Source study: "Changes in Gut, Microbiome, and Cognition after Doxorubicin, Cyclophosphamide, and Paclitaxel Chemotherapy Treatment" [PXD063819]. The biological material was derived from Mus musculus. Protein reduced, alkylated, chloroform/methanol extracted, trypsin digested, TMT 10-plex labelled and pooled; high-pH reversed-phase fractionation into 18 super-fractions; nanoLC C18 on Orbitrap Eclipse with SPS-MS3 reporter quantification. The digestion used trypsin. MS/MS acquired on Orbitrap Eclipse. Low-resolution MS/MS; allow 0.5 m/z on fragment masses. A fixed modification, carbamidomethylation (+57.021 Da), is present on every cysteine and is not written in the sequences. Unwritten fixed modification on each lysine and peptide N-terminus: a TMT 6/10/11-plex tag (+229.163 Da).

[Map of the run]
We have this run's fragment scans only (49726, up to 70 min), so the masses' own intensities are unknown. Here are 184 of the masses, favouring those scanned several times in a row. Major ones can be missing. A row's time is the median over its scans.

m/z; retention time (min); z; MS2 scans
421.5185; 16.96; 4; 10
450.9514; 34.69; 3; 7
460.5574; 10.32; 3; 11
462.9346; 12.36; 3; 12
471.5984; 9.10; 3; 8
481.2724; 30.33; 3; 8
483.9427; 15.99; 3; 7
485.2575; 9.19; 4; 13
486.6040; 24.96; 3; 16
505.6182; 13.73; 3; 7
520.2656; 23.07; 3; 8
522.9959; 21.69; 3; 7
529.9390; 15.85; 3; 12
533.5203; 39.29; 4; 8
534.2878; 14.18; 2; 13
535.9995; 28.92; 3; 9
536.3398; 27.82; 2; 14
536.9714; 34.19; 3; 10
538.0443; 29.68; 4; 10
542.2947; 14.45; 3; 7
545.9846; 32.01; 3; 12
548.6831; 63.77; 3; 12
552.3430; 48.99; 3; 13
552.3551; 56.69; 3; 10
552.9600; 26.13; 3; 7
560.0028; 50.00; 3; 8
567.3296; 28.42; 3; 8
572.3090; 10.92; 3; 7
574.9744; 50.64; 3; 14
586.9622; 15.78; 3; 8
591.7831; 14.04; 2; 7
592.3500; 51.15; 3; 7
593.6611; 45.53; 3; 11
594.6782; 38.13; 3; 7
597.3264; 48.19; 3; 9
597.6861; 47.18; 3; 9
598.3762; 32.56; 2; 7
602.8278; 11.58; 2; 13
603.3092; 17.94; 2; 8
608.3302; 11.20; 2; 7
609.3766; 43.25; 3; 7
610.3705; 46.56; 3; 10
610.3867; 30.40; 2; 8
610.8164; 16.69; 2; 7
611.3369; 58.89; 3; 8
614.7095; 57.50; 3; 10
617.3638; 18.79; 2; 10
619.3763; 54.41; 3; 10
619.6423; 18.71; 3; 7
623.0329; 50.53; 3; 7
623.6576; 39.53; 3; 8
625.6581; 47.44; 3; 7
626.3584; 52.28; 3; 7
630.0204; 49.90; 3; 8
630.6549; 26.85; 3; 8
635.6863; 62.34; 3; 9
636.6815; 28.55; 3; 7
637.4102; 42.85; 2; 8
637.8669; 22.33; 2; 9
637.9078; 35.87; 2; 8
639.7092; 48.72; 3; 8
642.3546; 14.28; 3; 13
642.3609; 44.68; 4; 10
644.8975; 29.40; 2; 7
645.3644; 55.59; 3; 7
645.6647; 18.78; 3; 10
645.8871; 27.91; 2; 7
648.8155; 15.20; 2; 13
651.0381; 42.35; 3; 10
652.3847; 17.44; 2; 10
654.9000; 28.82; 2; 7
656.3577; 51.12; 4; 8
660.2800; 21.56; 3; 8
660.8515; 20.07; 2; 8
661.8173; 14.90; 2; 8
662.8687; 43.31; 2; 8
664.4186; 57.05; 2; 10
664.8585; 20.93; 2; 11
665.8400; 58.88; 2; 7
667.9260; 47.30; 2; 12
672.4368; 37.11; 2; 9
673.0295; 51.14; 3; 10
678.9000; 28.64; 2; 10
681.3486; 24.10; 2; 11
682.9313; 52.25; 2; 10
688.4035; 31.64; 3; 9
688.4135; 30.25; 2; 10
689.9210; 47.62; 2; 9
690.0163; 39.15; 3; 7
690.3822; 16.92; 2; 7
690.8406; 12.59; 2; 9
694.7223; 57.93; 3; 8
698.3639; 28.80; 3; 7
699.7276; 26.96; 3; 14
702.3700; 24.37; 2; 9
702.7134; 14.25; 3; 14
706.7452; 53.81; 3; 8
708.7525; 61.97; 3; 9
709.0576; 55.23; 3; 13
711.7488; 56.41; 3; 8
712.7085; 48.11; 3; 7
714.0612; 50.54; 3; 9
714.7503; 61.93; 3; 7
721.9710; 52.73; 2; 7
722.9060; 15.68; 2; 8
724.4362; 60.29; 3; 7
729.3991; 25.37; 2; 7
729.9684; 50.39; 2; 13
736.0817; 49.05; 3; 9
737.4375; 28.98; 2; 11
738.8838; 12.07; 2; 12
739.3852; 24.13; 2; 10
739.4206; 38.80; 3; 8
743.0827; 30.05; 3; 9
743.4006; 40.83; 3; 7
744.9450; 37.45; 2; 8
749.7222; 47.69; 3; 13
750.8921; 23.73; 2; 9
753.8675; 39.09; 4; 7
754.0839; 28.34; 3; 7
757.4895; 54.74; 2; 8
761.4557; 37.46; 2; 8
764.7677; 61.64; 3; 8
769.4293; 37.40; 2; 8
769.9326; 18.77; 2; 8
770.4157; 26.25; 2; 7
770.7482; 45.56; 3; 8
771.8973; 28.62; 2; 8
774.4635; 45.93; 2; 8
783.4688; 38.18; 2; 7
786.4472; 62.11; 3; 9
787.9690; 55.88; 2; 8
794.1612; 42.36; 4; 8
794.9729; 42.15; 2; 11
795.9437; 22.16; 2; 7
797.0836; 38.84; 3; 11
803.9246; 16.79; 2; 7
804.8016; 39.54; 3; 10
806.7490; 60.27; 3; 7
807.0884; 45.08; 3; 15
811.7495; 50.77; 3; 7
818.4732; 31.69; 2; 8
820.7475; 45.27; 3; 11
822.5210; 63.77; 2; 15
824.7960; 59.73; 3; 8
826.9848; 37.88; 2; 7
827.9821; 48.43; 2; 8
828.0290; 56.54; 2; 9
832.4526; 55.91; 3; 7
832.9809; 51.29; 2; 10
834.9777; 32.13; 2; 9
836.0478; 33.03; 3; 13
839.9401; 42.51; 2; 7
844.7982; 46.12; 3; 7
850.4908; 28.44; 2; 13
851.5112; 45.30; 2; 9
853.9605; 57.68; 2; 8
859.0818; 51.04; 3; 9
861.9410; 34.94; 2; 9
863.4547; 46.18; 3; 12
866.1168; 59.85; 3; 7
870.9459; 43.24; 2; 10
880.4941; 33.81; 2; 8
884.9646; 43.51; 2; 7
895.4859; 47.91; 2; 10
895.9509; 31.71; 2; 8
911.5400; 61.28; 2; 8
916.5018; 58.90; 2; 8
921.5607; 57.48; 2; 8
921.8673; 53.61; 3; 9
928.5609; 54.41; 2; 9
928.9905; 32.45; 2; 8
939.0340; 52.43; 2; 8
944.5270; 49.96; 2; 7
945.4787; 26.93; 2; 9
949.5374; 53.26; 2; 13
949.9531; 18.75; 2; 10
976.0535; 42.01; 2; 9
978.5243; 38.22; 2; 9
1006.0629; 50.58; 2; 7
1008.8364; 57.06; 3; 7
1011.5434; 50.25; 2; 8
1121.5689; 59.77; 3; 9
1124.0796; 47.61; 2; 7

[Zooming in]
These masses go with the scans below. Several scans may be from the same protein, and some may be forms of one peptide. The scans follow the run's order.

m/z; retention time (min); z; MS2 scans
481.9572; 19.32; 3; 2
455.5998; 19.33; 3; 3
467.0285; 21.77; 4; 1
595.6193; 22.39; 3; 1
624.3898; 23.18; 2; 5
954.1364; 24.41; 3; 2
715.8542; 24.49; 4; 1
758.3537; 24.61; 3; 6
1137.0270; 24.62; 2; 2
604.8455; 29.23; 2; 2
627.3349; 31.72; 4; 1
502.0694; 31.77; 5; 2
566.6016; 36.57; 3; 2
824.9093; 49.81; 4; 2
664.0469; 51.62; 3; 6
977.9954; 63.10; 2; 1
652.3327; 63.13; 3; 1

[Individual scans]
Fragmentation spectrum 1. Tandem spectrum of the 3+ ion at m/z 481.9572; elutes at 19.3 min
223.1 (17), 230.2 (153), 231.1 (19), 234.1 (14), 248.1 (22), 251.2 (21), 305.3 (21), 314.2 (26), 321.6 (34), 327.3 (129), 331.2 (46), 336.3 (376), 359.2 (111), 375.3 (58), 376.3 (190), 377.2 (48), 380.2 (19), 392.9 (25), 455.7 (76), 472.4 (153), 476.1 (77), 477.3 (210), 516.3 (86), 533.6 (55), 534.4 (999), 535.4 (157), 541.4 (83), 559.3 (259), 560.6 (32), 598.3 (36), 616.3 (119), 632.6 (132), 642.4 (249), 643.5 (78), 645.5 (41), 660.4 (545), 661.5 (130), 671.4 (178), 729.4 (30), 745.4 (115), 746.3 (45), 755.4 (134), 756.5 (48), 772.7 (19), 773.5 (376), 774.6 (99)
Fragment annotation:
376.3,y1+ +K
477.3,y2+ +T
534.4,y3+ +G
671.4,y4+ +H
336.3,y4++
392.9,y5++ +L
359.2,b1+ +E
472.4,b2+ +L
559.3,b3+ +S
660.4,b4+ +T
773.5,b5+ +L
455.7,b6++ +H
516.3,y3-H2O+
327.3,y4-H2O++
541.4,b3-H2O+
642.4,b4-H2O+
321.6,b4-H2O++
755.4,b5-H2O+
377.2,y1+ isotope
535.4,y3+ isotope
643.5,b4-H2O+ isotope
661.5,b4+ isotope
756.5,b5-H2O+ isotope
774.6,b5+ isotope
Putative peptide: ELSTLHGTK
Confidence: 0.99

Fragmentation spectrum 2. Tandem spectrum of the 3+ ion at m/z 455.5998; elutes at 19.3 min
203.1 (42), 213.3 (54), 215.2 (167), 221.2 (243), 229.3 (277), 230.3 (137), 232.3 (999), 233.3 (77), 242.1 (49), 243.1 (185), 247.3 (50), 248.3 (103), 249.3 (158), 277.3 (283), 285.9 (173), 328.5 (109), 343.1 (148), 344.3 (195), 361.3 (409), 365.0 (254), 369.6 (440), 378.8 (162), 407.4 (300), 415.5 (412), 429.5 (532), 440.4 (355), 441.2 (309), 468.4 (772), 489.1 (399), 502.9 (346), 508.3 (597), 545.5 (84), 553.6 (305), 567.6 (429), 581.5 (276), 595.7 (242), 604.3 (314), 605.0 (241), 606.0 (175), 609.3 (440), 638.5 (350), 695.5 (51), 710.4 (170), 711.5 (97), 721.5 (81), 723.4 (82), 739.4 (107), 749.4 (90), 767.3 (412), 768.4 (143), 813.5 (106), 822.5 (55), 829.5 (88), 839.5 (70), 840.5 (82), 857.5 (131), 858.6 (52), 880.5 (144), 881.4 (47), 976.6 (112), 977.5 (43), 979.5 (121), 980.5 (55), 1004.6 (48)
Fragment annotation:
232.3,y2+ +GR
361.3,y3+ +E
508.3,y4+ +F
609.3,y5+ +T
710.4,y6+ +T
767.3,y7+ +G
880.5,y8+ +I
979.5,y9+ +V
328.5,b4++
378.8,b5++ +T
857.5,b6+ +T
429.5,b6++
1004.6,b7+ +F
502.9,b7++
567.6,b8++ +E
215.2,y2-NH3+
749.4,y7-H2O+
468.4,b2-NH3+
581.5,b3-NH3+
638.5,b4-NH3+
839.5,b6-H2O+
711.5,y6+ isotope
768.4,y7+ isotope
858.6,b6+ isotope
881.4,y8+ isotope
980.5,y9+ isotope
Putative peptide: RVIGTTFEGR
Confidence: 0.99

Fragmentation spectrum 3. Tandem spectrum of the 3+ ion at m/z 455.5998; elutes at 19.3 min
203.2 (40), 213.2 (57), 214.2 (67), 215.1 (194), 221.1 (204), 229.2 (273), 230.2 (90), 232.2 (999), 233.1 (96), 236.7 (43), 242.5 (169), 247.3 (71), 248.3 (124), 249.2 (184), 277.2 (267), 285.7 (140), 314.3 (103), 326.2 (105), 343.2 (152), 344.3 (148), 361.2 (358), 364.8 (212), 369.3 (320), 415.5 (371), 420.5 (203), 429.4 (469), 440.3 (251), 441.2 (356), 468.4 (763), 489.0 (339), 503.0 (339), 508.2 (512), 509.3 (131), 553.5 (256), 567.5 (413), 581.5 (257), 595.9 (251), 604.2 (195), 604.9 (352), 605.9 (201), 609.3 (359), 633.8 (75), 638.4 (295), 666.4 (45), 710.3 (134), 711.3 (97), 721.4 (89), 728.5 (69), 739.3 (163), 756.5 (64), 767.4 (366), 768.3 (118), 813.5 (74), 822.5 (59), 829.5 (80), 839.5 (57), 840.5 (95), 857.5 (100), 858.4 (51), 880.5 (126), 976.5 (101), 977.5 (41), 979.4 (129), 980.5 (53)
Same precursor as scan 2 and at about the same time. Shared peaks include that scan's y2+, y3+, y4+, y5+, y6+, y7+, y8+ and y9+.
Fragment annotation:
232.2,y2+ +GR
361.2,y3+ +E
508.2,y4+ +F
609.3,y5+ +T
710.3,y6+ +T
767.4,y7+ +G
880.5,y8+ +I
441.2,y8++
979.4,y9+ +V
756.5,b5+
857.5,b6+ +T
429.4,b6++
503.0,b7++ +F
567.5,b8++ +E
595.9,b9++ +G
214.2,y2-H2O+
215.1,y2-NH3+
343.2,y3-H2O+
638.4,b4-NH3+
839.5,b6-H2O+
420.5,b6-H2O++
509.3,y4+ isotope
768.3,y7+ isotope
858.4,b6+ isotope
980.5,y9+ isotope
Putative peptide: RVIGTTFEGR
Confidence: 0.99

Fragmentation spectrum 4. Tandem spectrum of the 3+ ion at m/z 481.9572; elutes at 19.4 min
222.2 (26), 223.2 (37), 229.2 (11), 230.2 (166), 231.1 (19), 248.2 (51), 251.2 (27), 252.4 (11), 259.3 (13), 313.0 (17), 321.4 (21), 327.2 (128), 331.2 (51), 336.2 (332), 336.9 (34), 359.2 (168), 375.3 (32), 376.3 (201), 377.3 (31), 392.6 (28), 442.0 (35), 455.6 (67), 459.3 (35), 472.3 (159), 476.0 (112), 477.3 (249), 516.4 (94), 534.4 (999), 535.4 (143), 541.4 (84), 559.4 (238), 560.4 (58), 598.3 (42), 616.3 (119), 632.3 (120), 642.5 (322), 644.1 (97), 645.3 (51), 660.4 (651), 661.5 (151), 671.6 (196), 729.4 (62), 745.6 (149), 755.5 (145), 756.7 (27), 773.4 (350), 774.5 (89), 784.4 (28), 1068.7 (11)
Same precursor as scan 1 and at about the same time. The peaks in common include scan 1's b3+, b4+, b5+, y1+, y2+, y3+, y4++ and y5++.
Fragment annotation:
376.3,y1+ +K
477.3,y2+ +T
534.4,y3+ +G
336.2,y4++ +H
784.4,y5+ +L
392.6,y5++
359.2,b1+ +E
472.3,b2+ +L
559.4,b3+ +S
660.4,b4+ +T
773.4,b5+ +L
459.3,y2-H2O+
516.4,y3-H2O+
327.2,y4-H2O++
541.4,b3-H2O+
755.5,b5-H2O+
331.2,a1+
476.0,p-H2O+++
377.3,y1+ isotope
535.4,y3+ isotope
560.4,b3+ isotope
661.5,b4+ isotope
774.5,b5+ isotope
Putative peptide: ELSTLHGTK
Confidence: 0.99

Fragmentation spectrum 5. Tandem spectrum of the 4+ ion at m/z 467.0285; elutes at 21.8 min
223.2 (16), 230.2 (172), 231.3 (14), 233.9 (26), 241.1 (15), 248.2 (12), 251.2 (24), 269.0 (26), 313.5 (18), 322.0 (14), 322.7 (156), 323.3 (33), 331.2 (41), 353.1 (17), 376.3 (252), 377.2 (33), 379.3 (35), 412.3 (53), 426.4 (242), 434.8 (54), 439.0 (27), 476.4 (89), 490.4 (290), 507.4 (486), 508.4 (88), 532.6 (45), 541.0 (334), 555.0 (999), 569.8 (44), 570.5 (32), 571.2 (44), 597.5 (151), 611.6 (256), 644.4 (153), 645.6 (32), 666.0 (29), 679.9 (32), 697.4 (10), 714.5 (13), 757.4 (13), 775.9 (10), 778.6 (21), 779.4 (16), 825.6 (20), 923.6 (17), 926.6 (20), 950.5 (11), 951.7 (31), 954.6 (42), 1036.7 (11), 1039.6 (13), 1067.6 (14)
Fragment annotation:
376.3,y1+ +K
507.4,y2+ +M
644.4,y3+ +H
322.7,y3++
379.3,y4++ +I
331.2,b1+ +T
426.4,b3++ +YK
490.4,b4++ +Q
555.0,b5++ +E
611.6,b6++ +I
679.9,b7++ +H
434.8,y5-H2O++
476.4,b2-H2O+
377.2,y1+ isotope
508.4,y2+ isotope
645.6,y3+ isotope
Putative peptide: TYKQEIHMK
Confidence: 0.99

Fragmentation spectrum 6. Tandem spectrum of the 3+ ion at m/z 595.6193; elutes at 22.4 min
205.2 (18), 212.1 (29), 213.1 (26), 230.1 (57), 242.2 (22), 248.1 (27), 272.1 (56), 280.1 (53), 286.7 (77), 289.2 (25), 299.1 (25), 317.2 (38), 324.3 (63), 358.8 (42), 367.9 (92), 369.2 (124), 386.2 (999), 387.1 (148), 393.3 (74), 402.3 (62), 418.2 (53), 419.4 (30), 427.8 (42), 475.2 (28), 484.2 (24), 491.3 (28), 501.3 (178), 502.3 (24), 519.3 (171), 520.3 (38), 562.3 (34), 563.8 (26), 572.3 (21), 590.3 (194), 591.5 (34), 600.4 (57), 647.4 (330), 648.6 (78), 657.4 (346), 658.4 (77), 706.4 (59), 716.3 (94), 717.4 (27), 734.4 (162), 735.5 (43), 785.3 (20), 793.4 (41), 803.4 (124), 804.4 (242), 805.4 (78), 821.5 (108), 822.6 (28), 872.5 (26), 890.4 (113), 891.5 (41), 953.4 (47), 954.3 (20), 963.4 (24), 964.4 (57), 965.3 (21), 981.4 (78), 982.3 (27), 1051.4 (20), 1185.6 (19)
Fragment annotation:
386.2,y3+ +PNR
600.4,y5+ +VD
657.4,y6+ +G
804.4,y7+ +F
964.4,y8+ +C
1051.4,y9+ +S
317.2,b1+ +S
418.2,b2+ +T
519.3,b3+ +T
590.3,b4+ +A
647.4,b5+ +G
734.4,b6+ +S
367.9,b6++
821.5,b7+ +S
981.4,b8+ +C
1185.6,b10+ +FG
272.1,y2-NH3+
369.2,y3-NH3+
484.2,y4-NH3+
572.3,b4-H2O+
716.3,b6-H2O+
803.4,b7-H2O+
963.4,b8-H2O+
562.3,a4+
501.3,y4+ or b3-H2O+
387.1,y3+ isotope
520.3,b3+ isotope
591.5,b4+ isotope
648.6,b5+ isotope
658.4,y6+ isotope
717.4,b6-H2O+ isotope
735.5,b6+ isotope
805.4,y7+ isotope
822.6,b7+ isotope
965.3,y8+ isotope
982.3,b8+ isotope
Putative peptide: STTAGSSCFGVDPNR
Confidence: 0.99

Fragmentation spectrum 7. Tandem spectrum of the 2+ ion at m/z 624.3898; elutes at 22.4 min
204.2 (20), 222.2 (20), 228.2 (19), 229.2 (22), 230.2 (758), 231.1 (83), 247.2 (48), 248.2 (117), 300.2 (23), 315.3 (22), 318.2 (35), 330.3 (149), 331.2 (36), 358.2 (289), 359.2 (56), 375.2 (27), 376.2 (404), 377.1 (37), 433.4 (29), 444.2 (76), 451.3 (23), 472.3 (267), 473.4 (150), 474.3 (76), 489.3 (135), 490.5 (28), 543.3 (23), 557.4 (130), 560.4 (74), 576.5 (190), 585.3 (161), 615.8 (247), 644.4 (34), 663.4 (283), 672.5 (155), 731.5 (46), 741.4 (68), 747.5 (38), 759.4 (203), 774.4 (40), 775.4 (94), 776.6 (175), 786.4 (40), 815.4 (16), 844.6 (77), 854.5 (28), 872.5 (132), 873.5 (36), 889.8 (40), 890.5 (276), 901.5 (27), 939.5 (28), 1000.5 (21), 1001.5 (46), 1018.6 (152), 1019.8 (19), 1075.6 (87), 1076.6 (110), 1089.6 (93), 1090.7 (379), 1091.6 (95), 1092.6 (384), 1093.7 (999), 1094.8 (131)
Fragment annotation:
376.2,y1+ +K
489.3,y2+ +I
576.5,y3+ +S
663.4,y4+ +S
776.6,y5+ +L
890.5,y6+ +N
358.2,b1+ +Q
472.3,b2+ +N
585.3,b3+ +L
672.5,b4+ +S
759.4,b5+ +S
872.5,b6+ +I
741.4,b5-H2O+
854.5,b6-H2O+
330.3,a1+
444.2,a2+
557.4,a3+
644.4,a4+
731.5,a5+
377.1,y1+ isotope
490.5,y2+ isotope
Putative peptide: QNLSSIK
Confidence: 0.99

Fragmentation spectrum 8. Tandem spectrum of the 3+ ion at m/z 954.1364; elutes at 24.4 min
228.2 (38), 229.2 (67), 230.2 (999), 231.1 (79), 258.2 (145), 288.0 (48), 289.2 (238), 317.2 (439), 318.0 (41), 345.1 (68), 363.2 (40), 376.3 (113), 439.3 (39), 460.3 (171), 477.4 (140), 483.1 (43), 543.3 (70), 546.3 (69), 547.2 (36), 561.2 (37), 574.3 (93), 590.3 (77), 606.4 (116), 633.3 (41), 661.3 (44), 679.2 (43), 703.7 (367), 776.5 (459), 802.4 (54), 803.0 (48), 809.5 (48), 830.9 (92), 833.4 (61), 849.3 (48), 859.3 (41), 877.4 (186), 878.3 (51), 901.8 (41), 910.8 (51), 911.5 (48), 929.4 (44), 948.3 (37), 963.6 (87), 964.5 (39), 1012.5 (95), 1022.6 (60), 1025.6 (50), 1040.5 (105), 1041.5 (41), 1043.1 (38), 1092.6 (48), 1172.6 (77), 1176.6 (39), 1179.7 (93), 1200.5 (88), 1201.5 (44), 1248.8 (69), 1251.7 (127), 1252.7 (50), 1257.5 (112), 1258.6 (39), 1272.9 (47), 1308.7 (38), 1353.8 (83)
Fragment annotation:
376.3,y1+ +K
477.4,y2+ +T
606.4,y3+ +E
963.6,y4+ +K
1092.6,y5+ +E
1179.7,y6+ +S
1308.7,y7+ +E
703.7,y8++ +P
830.9,y11++ +GPT
1043.1,y14++ +TYC
317.2,b1+ +S
574.3,b3+ +PC
661.3,b4+ +S
877.4,b6+ +DT
1040.5,b7+ +Y
1200.5,b8+ +C
1257.5,b9+ +G
460.3,y2-NH3+
859.3,b6-H2O+
289.2,a1+
546.3,a3+
1012.5,a7+
776.5,b5+ or b12++
878.3,b6+ isotope
964.5,y4+ isotope
1041.5,b7+ isotope
1201.5,b8+ isotope
1258.6,b9+ isotope
Putative peptide: SPCSDTYCGPTPESEKETK
Confidence: 0.99

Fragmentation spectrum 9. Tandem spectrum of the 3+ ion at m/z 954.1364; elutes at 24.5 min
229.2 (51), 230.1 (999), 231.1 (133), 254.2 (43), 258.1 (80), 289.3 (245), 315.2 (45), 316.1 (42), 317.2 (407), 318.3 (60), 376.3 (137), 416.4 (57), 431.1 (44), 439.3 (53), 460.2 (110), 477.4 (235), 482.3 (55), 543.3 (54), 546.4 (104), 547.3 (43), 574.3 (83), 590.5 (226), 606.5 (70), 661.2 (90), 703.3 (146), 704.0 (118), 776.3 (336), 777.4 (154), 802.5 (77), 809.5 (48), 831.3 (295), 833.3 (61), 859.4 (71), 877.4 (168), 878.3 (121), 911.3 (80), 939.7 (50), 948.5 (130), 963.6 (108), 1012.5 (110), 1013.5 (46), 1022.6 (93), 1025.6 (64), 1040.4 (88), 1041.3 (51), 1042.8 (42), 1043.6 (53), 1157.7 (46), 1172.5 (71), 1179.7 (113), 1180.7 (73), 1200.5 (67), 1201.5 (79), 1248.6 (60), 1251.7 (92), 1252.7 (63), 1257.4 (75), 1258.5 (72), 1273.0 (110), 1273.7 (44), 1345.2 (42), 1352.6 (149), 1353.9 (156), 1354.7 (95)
The same precursor as scan 8 and at about the same time. Recurring here: scan 8's b9+, y1+, y2+, y3+, y4+, y6+, y8++ and y11++.
Fragment annotation:
376.3,y1+ +K
477.4,y2+ +T
606.5,y3+ +E
963.6,y4+ +K
482.3,y4++
1179.7,y6+ +SE
590.5,y6++
703.3,y8++ +PE
802.5,y10++ +PT
831.3,y11++ +G
911.3,y12++ +C
1273.0,y18++
317.2,b1+ +S
574.3,b3+ +PC
661.2,b4+ +S
776.3,b5+ +D
877.4,b6+ +T
1040.4,b7+ +Y
1200.5,b8+ +C
1257.4,b9+ +G
859.4,b6-H2O+
289.3,a1+
546.4,a3+
1012.5,a7+
948.5,p-H2O+++
777.4,b5+ isotope
878.3,b6+ isotope
1041.3,b7+ isotope
1180.7,y6+ isotope
1258.5,b9+ isotope
Putative peptide: SPCSDTYCGPTPESEKETK
Confidence: 0.99

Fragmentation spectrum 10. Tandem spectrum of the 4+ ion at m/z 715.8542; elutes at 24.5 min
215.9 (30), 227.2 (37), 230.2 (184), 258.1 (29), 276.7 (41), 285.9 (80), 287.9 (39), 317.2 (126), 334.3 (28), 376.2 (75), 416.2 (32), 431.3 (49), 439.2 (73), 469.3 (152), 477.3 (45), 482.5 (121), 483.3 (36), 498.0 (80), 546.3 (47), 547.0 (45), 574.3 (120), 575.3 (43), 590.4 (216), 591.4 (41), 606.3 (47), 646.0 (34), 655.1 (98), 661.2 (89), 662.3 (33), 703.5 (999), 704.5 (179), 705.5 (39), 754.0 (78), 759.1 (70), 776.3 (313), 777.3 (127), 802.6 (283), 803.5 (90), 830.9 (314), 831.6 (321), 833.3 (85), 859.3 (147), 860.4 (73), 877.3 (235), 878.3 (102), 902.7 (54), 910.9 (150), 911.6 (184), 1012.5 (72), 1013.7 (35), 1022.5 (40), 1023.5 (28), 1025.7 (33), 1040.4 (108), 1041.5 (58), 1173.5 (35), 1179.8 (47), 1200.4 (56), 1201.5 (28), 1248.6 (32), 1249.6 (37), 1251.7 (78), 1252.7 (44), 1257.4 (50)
The same neutral mass as scan 8, at another charge and at about the same time. Recurring here: that scan's b8+, b9+, y1+, y2+, y3+, y6+, y8++ and y11++.
Fragment annotation:
376.2,y1+ +K
477.3,y2+ +T
606.3,y3+ +E
482.5,y4++ +K
1179.8,y6+ +SE
590.4,y6++
655.1,y7++ +E
703.5,y8++ +P
754.0,y9++ +T
802.6,y10++ +P
830.9,y11++ +G
910.9,y12++ +C
317.2,b1+ +S
574.3,b3+ +PC
661.2,b4+ +S
776.3,b5+ +D
877.3,b6+ +T
1040.4,b7+ +Y
1200.4,b8+ +C
1257.4,b9+ +G
859.3,b6-H2O+
1022.5,b7-H2O+
546.3,a3+
575.3,b3+ isotope
662.3,b4+ isotope
777.3,b5+ isotope
860.4,b6-H2O+ isotope
878.3,b6+ isotope
1023.5,b7-H2O+ isotope
1041.5,b7+ isotope
1201.5,b8+ isotope
Putative peptide: SPCSDTYCGPTPESEKETK
Confidence: 0.99

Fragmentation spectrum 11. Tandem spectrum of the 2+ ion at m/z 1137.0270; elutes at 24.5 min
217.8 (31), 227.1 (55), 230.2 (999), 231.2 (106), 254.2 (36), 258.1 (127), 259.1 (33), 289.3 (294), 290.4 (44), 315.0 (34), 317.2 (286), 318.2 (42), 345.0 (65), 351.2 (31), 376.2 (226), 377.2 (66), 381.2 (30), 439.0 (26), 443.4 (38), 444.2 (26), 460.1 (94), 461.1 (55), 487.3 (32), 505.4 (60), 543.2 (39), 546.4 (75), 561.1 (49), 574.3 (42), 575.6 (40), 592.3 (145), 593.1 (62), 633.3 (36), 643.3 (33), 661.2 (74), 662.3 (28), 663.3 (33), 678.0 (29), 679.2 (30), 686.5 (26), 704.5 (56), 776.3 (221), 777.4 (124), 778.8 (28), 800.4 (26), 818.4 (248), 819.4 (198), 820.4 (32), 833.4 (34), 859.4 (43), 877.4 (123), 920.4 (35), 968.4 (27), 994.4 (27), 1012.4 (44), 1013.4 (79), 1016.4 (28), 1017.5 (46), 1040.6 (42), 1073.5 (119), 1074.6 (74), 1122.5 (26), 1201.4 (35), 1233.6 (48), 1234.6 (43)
Compared with scan 8, this peptide measures about 587.35 Da lighter. Recurring here: scan 8's b1+, b4+, b6+, b7+ and y1+. Shifted by that mass: scan 8's y5+ to 505.4 (y2+ here), y6+ to 592.3 (y3+ here).
Fragment annotation:
376.2,y1+ +K
505.4,y2+ +E
592.3,y3+ +S
818.4,y5+ +PE
1016.4,y7+ +PT
1073.5,y8+ +G
1233.6,y9+ +C
317.2,b1+ +S
661.2,b4+ +PCS
776.3,b5+ +D
877.4,b6+ +T
1040.6,b7+ +Y
487.3,y2-H2O+
800.4,y5-H2O+
643.3,b4-H2O+
859.4,b6-H2O+
289.3,a1+
546.4,a3+
633.3,a4+
1012.4,a7+
377.2,y1+ isotope
593.1,y3+ isotope
662.3,b4+ isotope
777.4,b5+ isotope
1074.6,y8+ isotope
1234.6,y9+ isotope
Putative peptide: SPCSDTYCGPTPESEK
Confidence: 0.99

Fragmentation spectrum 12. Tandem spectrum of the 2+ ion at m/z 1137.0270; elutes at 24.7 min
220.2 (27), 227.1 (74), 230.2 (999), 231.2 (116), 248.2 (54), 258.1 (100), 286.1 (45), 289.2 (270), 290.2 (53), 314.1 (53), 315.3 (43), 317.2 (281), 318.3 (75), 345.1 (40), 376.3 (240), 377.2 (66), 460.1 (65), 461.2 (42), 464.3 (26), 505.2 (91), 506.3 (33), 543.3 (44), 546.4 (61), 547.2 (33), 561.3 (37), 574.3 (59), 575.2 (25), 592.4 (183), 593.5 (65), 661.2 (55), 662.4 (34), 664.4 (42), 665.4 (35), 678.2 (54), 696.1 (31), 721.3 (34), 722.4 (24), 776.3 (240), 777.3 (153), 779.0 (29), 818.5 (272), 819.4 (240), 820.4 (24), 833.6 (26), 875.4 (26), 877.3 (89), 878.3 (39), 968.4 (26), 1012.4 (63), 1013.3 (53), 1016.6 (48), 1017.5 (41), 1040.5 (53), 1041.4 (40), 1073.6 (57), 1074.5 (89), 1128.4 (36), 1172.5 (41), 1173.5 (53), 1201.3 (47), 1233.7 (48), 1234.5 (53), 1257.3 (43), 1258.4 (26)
The same precursor as scan 11 and at about the same time. Recurring here: scan 11's b7+, y1+, y2+, y3+, y5+, y7+, y8+ and y9+.
Fragment annotation:
376.3,y1+ +K
505.2,y2+ +E
592.4,y3+ +S
721.3,y4+ +E
818.5,y5+ +P
1016.6,y7+ +PT
1073.6,y8+ +G
1233.7,y9+ +C
317.2,b1+ +S
661.2,b4+ +PCS
776.3,b5+ +D
877.3,b6+ +T
1040.5,b7+ +Y
289.2,a1+
546.4,a3+
1012.4,a7+
1172.5,a8+
377.2,y1+ isotope
506.3,y2+ isotope
593.5,y3+ isotope
777.3,b5+ isotope
878.3,b6+ isotope
1041.4,b7+ isotope
Putative peptide: SPCSDTYCGPTPESEK
Confidence: 0.99

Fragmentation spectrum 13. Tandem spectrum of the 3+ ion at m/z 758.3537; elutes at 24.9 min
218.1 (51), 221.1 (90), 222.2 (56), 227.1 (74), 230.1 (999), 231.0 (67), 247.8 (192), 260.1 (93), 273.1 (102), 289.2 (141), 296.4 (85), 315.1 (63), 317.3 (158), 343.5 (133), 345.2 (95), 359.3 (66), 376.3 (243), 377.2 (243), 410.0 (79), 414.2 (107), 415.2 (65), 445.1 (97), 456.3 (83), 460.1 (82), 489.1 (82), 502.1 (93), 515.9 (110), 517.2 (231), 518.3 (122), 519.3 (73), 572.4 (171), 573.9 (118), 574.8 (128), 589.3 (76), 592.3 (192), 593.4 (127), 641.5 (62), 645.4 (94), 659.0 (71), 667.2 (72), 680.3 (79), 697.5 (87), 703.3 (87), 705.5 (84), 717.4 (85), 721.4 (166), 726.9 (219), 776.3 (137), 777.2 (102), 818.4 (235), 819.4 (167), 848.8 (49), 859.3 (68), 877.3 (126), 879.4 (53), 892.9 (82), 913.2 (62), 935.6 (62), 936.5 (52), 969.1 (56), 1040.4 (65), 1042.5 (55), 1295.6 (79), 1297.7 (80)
The same neutral mass as scan 11, at another charge and at about the same time. Recurring here: scan 11's b1+, b5+, b6+, b7+, y1+, y3+ and y5+.
Fragment annotation:
376.3,y1+ +K
592.3,y3+ +SE
721.4,y4+ +E
818.4,y5+ +P
317.3,b1+ +S
414.2,b2+ +P
776.3,b5+ +CSD
877.3,b6+ +T
1040.4,b7+ +Y
359.3,y1-NH3+
703.3,y4-H2O+
859.3,b6-H2O+
289.2,a1+
Putative peptide: SPCSDTYCGPTPESEK
Confidence: 0.99

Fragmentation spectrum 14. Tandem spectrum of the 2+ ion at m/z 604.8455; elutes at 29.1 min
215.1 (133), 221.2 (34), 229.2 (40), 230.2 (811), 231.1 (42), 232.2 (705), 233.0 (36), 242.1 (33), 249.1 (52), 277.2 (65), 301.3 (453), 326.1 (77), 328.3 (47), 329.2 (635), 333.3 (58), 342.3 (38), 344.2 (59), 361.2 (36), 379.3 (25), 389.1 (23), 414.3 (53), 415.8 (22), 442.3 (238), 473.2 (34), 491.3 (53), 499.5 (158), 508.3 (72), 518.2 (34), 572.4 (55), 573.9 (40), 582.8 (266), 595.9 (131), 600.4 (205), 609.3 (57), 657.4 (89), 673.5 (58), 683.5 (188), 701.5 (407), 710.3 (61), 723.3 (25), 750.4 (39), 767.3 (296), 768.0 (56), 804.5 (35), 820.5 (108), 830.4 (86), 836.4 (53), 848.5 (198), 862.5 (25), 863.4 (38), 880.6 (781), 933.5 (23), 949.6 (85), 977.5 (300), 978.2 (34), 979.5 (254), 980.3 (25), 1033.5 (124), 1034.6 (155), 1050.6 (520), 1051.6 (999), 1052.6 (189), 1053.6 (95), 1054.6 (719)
Relative to scan 2, the neutral mass is about 156.10 Da lighter. Recurring here: scan 2's y2+, y3+, y4+, y5+, y6+, y7+ and y8+. Shifted by that mass: that scan's b6+ to 701.5 (b5+ here), b7+ to 848.5 (b6+ here).
Fragment annotation:
232.2,y2+ +GR
361.2,y3+ +E
508.3,y4+ +F
609.3,y5+ +T
710.3,y6+ +T
767.3,y7+ +G
880.6,y8+ +I
329.2,b1+ +V
442.3,b2+ +I
499.5,b3+ +G
600.4,b4+ +T
701.5,b5+ +T
848.5,b6+ +F
977.5,b7+ +E
1034.6,b8+ +G
215.1,y2-NH3+
344.2,y3-NH3+
491.3,y4-NH3+
750.4,y7-NH3+
862.5,y8-H2O+
683.5,b5-H2O+
830.4,b6-H2O+
301.3,a1+
414.3,a2+
572.4,a4+
673.5,a5+
820.5,a6+
949.6,a7+
595.9,p-H2O++
Putative peptide: VIGTTFEGR
Confidence: 0.99

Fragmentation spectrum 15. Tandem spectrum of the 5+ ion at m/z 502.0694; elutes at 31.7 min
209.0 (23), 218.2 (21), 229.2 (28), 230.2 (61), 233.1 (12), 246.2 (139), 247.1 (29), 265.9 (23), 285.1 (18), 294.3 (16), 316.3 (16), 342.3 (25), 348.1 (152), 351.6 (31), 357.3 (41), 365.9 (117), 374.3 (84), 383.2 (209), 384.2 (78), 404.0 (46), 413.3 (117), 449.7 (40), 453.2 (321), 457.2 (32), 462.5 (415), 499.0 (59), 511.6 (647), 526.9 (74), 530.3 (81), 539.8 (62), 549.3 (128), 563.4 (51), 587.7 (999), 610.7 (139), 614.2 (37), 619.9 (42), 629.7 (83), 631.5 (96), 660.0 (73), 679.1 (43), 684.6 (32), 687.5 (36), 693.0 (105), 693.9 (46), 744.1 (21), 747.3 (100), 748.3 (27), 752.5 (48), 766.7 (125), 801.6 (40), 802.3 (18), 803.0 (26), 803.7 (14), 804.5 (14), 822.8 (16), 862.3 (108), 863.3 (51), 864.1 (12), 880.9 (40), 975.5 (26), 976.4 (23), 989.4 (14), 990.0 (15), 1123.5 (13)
Fragment annotation:
246.2,y2+ +AR
383.2,y3+ +H
530.3,y4+ +F
747.3,y6+ +CG
374.3,y6++
862.3,y7+ +D
975.5,y8+ +I
693.0,b8++
462.5,b8+++
766.7,b9++ +F
511.6,b9+++
549.3,b10+++ +I
587.7,b11+++ +D
229.2,y2-NH3+
748.3,y6+ isotope
863.3,y7+ isotope
Putative peptide: DRPNKPAFFIDCGFHAR
Confidence: 0.99

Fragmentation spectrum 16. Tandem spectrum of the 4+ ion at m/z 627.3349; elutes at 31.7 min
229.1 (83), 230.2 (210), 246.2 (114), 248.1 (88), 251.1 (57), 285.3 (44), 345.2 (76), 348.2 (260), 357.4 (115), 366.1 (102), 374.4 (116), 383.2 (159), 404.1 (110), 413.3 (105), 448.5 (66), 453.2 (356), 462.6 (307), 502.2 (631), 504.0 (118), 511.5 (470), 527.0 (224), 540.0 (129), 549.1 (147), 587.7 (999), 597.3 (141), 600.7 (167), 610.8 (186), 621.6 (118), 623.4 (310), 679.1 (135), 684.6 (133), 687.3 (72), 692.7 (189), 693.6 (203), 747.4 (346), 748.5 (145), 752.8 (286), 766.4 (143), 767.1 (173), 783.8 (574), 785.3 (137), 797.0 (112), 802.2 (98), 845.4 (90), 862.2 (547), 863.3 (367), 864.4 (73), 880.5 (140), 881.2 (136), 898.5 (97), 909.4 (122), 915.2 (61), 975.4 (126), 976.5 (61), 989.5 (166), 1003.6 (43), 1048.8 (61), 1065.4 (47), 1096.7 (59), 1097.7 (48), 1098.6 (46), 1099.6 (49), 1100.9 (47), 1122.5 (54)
Same neutral mass as scan 15, at another charge and at about the same time. Recurring here: scan 15's b9+++, b10+++, y2+, y3+, y6+, y6++, y7+ and y8+.
Fragment annotation:
246.2,y2+ +AR
383.2,y3+ +H
747.4,y6+ +CGF
374.4,y6++
862.2,y7+ +D
975.4,y8+ +I
1122.5,y9+ +F
1003.6,y15++
345.2,b1+ +D
251.1,b2++ +R
462.6,b8+++
766.4,b9++ +F
511.5,b9+++
549.1,b10+++ +I
880.5,b11++ +D
989.5,b13++ +CG
229.1,y2-NH3+
845.4,y7-NH3+
587.7,b11+++ or y5+
748.5,y6+ isotope
863.3,y7+ isotope
976.5,y8+ isotope
Putative peptide: DRPNKPAFFIDCGFHAR
Confidence: 0.99

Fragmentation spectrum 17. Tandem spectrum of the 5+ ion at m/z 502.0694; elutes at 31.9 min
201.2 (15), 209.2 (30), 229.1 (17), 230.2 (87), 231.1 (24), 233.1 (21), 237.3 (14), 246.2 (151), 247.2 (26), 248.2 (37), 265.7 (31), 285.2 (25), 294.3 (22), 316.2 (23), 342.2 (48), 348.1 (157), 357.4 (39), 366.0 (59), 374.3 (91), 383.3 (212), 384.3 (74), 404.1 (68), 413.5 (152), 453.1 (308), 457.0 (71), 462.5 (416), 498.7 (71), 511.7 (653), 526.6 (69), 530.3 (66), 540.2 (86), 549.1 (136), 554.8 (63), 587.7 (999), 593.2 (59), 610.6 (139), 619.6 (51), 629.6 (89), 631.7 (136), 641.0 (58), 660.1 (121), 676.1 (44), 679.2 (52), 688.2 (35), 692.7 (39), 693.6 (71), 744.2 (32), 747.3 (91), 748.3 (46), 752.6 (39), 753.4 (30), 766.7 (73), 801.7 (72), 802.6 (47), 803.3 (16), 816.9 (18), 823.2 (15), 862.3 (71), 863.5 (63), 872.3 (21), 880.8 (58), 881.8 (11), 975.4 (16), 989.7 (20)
The same precursor as scan 15 and at about the same time. The peaks in common include that scan's b11+++, y2+, y3+, y4+, y6+, y6++, y7+ and y8+.
Fragment annotation:
246.2,y2+ +AR
383.3,y3+ +H
530.3,y4+ +F
265.7,y4++
747.3,y6+ +CG
374.3,y6++
862.3,y7+ +D
975.4,y8+ +I
462.5,b8+++
511.7,b9+++ +F
549.1,b10+++ +I
587.7,b11+++ +D
660.1,b13+++ +CG
610.6,b7-H2O++
384.3,y3+ isotope
748.3,y6+ isotope
Putative peptide: DRPNKPAFFIDCGFHAR
Confidence: 0.99

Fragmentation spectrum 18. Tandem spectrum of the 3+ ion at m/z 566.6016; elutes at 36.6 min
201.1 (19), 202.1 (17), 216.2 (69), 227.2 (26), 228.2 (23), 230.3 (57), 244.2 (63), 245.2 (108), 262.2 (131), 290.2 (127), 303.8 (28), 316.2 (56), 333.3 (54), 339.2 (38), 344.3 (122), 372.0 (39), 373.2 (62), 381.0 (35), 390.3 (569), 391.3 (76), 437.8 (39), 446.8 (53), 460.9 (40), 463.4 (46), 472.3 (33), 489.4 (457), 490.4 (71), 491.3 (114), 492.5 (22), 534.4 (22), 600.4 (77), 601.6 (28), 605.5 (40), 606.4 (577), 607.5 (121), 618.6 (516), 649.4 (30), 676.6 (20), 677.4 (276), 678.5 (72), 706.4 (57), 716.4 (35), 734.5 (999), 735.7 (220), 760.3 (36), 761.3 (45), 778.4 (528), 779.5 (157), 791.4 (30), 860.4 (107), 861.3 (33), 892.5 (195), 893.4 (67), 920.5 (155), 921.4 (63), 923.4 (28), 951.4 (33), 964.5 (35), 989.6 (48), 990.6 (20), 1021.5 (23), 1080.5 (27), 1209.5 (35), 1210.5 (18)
Fragment annotation:
262.2,y2+ +SR
333.3,y3+ +A
390.3,y4+ +G
489.4,y5+ +V
778.4,y7+ +CE
964.5,y8+ +W
1021.5,y9+ +G
344.3,b1+ +N
491.3,b2+ +F
606.4,b3+ +D
677.4,b4+ +A
734.5,b5+ +G
920.5,b6+ +W
460.9,b6++
1080.5,b7+ +C
1209.5,b8+ +E
605.5,b8++
244.2,y2-H2O+
373.2,y4-NH3+
472.3,y5-NH3+
600.4,y6-H2O+
716.4,b5-H2O+
463.4,a2+
649.4,a4+
706.4,a5+
245.2,y2-NH3+ or y5++
391.3,y4+ isotope
490.4,y5+ isotope
492.5,b2+ isotope
601.6,y6-H2O+ isotope
607.5,b3+ isotope
678.5,b4+ isotope
779.5,y7+ isotope
921.4,b6+ isotope
1210.5,b8+ isotope
Putative peptide: NFDAGWCEVGASR
Confidence: 0.99

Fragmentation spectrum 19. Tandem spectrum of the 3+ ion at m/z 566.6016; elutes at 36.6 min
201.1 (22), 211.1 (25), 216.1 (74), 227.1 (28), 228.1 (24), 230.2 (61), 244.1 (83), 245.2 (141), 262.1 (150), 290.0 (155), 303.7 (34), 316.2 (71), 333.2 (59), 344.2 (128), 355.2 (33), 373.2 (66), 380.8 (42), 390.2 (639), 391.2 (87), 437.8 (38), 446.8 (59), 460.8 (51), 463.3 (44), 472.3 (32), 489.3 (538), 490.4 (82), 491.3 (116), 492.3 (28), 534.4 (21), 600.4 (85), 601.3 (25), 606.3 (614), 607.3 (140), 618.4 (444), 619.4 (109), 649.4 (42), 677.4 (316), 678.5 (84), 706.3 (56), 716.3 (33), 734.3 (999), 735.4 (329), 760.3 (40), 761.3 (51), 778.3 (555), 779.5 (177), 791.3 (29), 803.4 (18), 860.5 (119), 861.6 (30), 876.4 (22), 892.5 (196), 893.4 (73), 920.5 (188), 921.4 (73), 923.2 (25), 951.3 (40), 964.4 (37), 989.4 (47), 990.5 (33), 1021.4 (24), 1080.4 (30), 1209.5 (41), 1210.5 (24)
The same precursor as scan 18 and at about the same time. The peaks in common include that scan's b8+, y2+, y3+, y4+, y5+, y7+, y8+ and y9+.
Fragment annotation:
262.1,y2+ +SR
333.2,y3+ +A
390.2,y4+ +G
489.3,y5+ +V
618.4,y6+ +E
778.3,y7+ +C
964.4,y8+ +W
1021.4,y9+ +G
344.2,b1+ +N
491.3,b2+ +F
606.3,b3+ +D
677.4,b4+ +A
734.3,b5+ +G
920.5,b6+ +W
460.8,b6++
1080.4,b7+ +C
1209.5,b8+ +E
244.1,y2-H2O+
373.2,y4-NH3+
472.3,y5-NH3+
600.4,y6-H2O+
761.3,y7-NH3+
716.3,b5-H2O+
463.3,a2+
649.4,a4+
706.3,a5+
892.5,a6+
245.2,y2-NH3+ or y5++
391.2,y4+ isotope
490.4,y5+ isotope
492.3,b2+ isotope
607.3,b3+ isotope
619.4,y6+ isotope
678.5,b4+ isotope
735.4,b5+ isotope
779.5,y7+ isotope
921.4,b6+ isotope
1210.5,b8+ isotope
Putative peptide: NFDAGWCEVGASR
Confidence: 0.99

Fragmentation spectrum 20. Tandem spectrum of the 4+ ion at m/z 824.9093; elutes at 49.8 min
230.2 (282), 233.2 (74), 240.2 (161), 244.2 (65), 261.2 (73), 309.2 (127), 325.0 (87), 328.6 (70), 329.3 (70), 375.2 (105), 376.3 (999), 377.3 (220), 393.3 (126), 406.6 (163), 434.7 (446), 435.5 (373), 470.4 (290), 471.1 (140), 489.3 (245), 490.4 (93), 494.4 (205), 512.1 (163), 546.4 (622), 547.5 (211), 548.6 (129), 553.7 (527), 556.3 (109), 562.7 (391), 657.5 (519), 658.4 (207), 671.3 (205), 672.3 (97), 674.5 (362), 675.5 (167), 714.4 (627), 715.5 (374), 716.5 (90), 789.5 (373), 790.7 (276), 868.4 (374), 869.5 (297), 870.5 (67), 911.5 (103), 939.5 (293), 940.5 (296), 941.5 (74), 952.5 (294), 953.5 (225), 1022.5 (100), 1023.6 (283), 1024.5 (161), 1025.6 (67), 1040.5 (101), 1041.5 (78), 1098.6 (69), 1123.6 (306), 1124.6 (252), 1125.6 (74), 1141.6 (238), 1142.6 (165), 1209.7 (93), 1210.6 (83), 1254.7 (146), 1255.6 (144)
Fragment annotation:
376.3,y1+ +K
489.3,y2+ +I
546.4,y3+ +G
674.5,y4+ +Q
789.5,y5+ +D
952.5,y6+ +Y
1023.6,y7+ +A
1209.7,y8+ +W
940.5,y16++
393.3,b1+ +Y
494.4,b2+ +T
714.4,b4+ +YG
868.4,b6+ +PG
434.7,b6++
939.5,b7+ +A
470.4,b7++
1040.5,b8+ +T
1141.6,b9+ +T
1254.7,b10+ +I
1123.6,b9-H2O+
911.5,a7+
657.5,b3+ or y4-NH3+
377.3,y1+ isotope
490.4,y2+ isotope
547.5,y3+ isotope
675.5,y4+ isotope
715.5,b4+ isotope
953.5,y6+ isotope
1024.5,y7+ isotope
1041.5,b8+ isotope
1124.6,b9-H2O+ isotope
1142.6,b9+ isotope
1210.6,y8+ isotope
1255.6,b10+ isotope
Putative peptide: YTYGPGATTIYPAAGGSDDWAYDQGIK
Confidence: 0.99

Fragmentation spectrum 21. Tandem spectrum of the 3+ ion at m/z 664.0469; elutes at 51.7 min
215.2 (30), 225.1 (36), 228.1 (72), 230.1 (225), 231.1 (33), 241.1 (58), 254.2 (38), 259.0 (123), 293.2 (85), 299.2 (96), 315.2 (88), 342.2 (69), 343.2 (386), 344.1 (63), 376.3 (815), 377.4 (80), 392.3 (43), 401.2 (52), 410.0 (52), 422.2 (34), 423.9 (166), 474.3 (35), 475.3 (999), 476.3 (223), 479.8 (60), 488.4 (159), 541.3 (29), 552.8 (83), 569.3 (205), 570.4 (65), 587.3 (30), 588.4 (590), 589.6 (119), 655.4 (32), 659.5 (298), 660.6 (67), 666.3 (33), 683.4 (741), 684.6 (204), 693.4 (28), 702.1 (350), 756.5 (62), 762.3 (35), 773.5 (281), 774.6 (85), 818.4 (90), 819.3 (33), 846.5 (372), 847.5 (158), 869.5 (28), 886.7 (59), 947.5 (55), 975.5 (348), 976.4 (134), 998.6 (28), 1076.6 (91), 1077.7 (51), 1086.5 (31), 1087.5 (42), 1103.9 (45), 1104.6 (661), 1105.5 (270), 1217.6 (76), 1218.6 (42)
Fragment annotation:
376.3,y1+ +K
475.3,y2+ +V
588.4,y3+ +L
659.5,y4+ +A
773.5,y5+ +N
886.7,y6+ +L
343.2,b1+ +L
569.3,b3+ +PE
683.4,b4+ +N
846.5,b5+ +Y
423.9,b5++
975.5,b6+ +E
488.4,b6++
1104.6,b7+ +E
552.8,b7++
1217.6,b8+ +L
702.1,b10++ +NA
756.5,y5-NH3+
998.6,y7-NH3+
422.2,b2-H2O+
1086.5,b7-H2O+
1087.5,b7-NH3+
315.2,a1+
541.3,a3+
655.4,a4+
818.4,a5+
377.4,y1+ isotope
476.3,y2+ isotope
660.6,y4+ isotope
774.6,y5+ isotope
847.5,b5+ isotope
976.4,b6+ isotope
1105.5,b7+ isotope
1218.6,b8+ isotope
Putative peptide: LPENYEELNALVK
Confidence: 0.99

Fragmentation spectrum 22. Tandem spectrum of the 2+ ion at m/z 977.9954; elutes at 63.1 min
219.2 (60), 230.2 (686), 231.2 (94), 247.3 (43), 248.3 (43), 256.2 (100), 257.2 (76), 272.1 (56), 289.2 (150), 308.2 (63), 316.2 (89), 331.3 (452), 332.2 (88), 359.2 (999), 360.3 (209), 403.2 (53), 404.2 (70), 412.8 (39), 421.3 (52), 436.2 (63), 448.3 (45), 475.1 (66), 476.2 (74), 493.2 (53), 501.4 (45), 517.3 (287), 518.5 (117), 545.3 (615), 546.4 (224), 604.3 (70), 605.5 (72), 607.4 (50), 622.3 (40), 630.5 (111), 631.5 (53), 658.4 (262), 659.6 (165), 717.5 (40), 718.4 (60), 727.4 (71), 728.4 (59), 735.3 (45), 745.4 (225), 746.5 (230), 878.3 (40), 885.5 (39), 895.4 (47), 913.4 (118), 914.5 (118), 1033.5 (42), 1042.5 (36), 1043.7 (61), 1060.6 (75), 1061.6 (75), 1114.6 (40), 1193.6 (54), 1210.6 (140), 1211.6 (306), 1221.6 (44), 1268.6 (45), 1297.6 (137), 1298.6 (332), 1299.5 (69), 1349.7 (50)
Fragment annotation:
421.3,y3+ +FVR
607.4,y4+ +W
735.3,y5+ +Q
448.3,y6++ +C
1210.6,y9+ +PAF
1297.6,y10+ +S
359.2,b1+ +E
545.3,b2+ +W
658.4,b3+ +I
745.4,b4+ +S
913.4,b6+ +PA
1060.6,b7+ +F
256.2,y2-H2O+
403.2,y3-H2O+
404.2,y3-NH3+
718.4,y5-NH3+
878.3,y6-NH3+
1193.6,y9-NH3+
727.4,b4-H2O+
331.3,a1+
517.3,a2+
630.5,a3+
885.5,a6+
360.3,b1+ isotope
546.4,b2+ isotope
Putative peptide: EWISPAFCQWFVR
Confidence: 0.99

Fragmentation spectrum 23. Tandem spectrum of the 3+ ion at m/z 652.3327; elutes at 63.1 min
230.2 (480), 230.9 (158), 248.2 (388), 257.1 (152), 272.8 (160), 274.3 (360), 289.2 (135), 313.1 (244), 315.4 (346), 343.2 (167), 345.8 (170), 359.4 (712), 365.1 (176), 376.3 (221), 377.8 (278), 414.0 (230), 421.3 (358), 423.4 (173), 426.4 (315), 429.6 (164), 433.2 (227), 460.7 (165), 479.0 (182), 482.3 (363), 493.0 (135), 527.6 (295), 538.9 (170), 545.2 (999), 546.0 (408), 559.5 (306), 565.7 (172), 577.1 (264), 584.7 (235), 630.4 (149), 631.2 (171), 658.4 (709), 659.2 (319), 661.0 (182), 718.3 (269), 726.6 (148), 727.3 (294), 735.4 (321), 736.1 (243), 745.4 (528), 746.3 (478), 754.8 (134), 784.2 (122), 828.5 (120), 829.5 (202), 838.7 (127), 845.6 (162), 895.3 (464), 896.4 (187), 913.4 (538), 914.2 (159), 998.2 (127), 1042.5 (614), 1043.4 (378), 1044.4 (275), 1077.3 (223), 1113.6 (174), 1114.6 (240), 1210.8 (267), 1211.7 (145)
Same neutral mass as scan 22, at another charge and at about the same time. The peaks in common include that scan's b2+, b3+, b4+, b6+, y3+ and y5+.
Fragment annotation:
274.3,y2+ +VR
421.3,y3+ +F
735.4,y5+ +QW
895.3,y6+ +C
1042.5,y7+ +F
1113.6,y8+ +A
545.2,b2+ +EW
658.4,b3+ +I
745.4,b4+ +S
913.4,b6+ +PA
257.1,y2-NH3+
718.3,y5-NH3+
630.4,a3+
546.0,b2+ isotope
659.2,b3+ isotope
896.4,y6+ isotope
1043.4,y7+ isotope
Putative peptide: EWISPAFCQWFVR
Confidence: 0.99

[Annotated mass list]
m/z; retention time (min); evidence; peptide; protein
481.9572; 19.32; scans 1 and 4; ELSTLHGTK; Cpb1
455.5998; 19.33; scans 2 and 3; RVIGTTFEGR; Cpb1
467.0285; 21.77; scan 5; TYKQEIHMK; Cpb1
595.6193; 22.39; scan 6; STTAGSSCFGVDPNR; Cpb1
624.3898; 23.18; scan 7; QNLSSIK; Cpb1
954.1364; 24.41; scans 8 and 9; SPCSDTYCGPTPESEKETK; Cpb1
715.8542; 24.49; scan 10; SPCSDTYCGPTPESEKETK; Cpb1
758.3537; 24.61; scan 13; SPCSDTYCGPTPESEK; Cpb1
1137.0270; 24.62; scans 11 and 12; SPCSDTYCGPTPESEK; Cpb1
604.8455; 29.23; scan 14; VIGTTFEGR; Cpb1
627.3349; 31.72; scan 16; DRPNKPAFFIDCGFHAR; Cpb1
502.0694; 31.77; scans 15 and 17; DRPNKPAFFIDCGFHAR; Cpb1
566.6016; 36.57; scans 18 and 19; NFDAGWCEVGASR; Cpb1
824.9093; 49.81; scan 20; YTYGPGATTIYPAAGGSDDWAYDQGIK; Cpb1
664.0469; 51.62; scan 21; LPENYEELNALVK; Cpb1
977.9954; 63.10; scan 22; EWISPAFCQWFVR; Cpb1
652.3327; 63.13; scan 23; EWISPAFCQWFVR; Cpb1

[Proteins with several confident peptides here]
- Scans 1, 2, 3, 4, 5, 6, 7, 8, 9, 10, 11, 12, 13, 14, 15, 16, 17, 18, 19, 20, 21, 22 and 23: 13 peptides of Carboxypeptidase B (Cpb1, B2RS76). These scans cover residues 141-150, 160-189, 194-202, 236-282, 290-296, 318-330 and 335-370 of its 415 residues.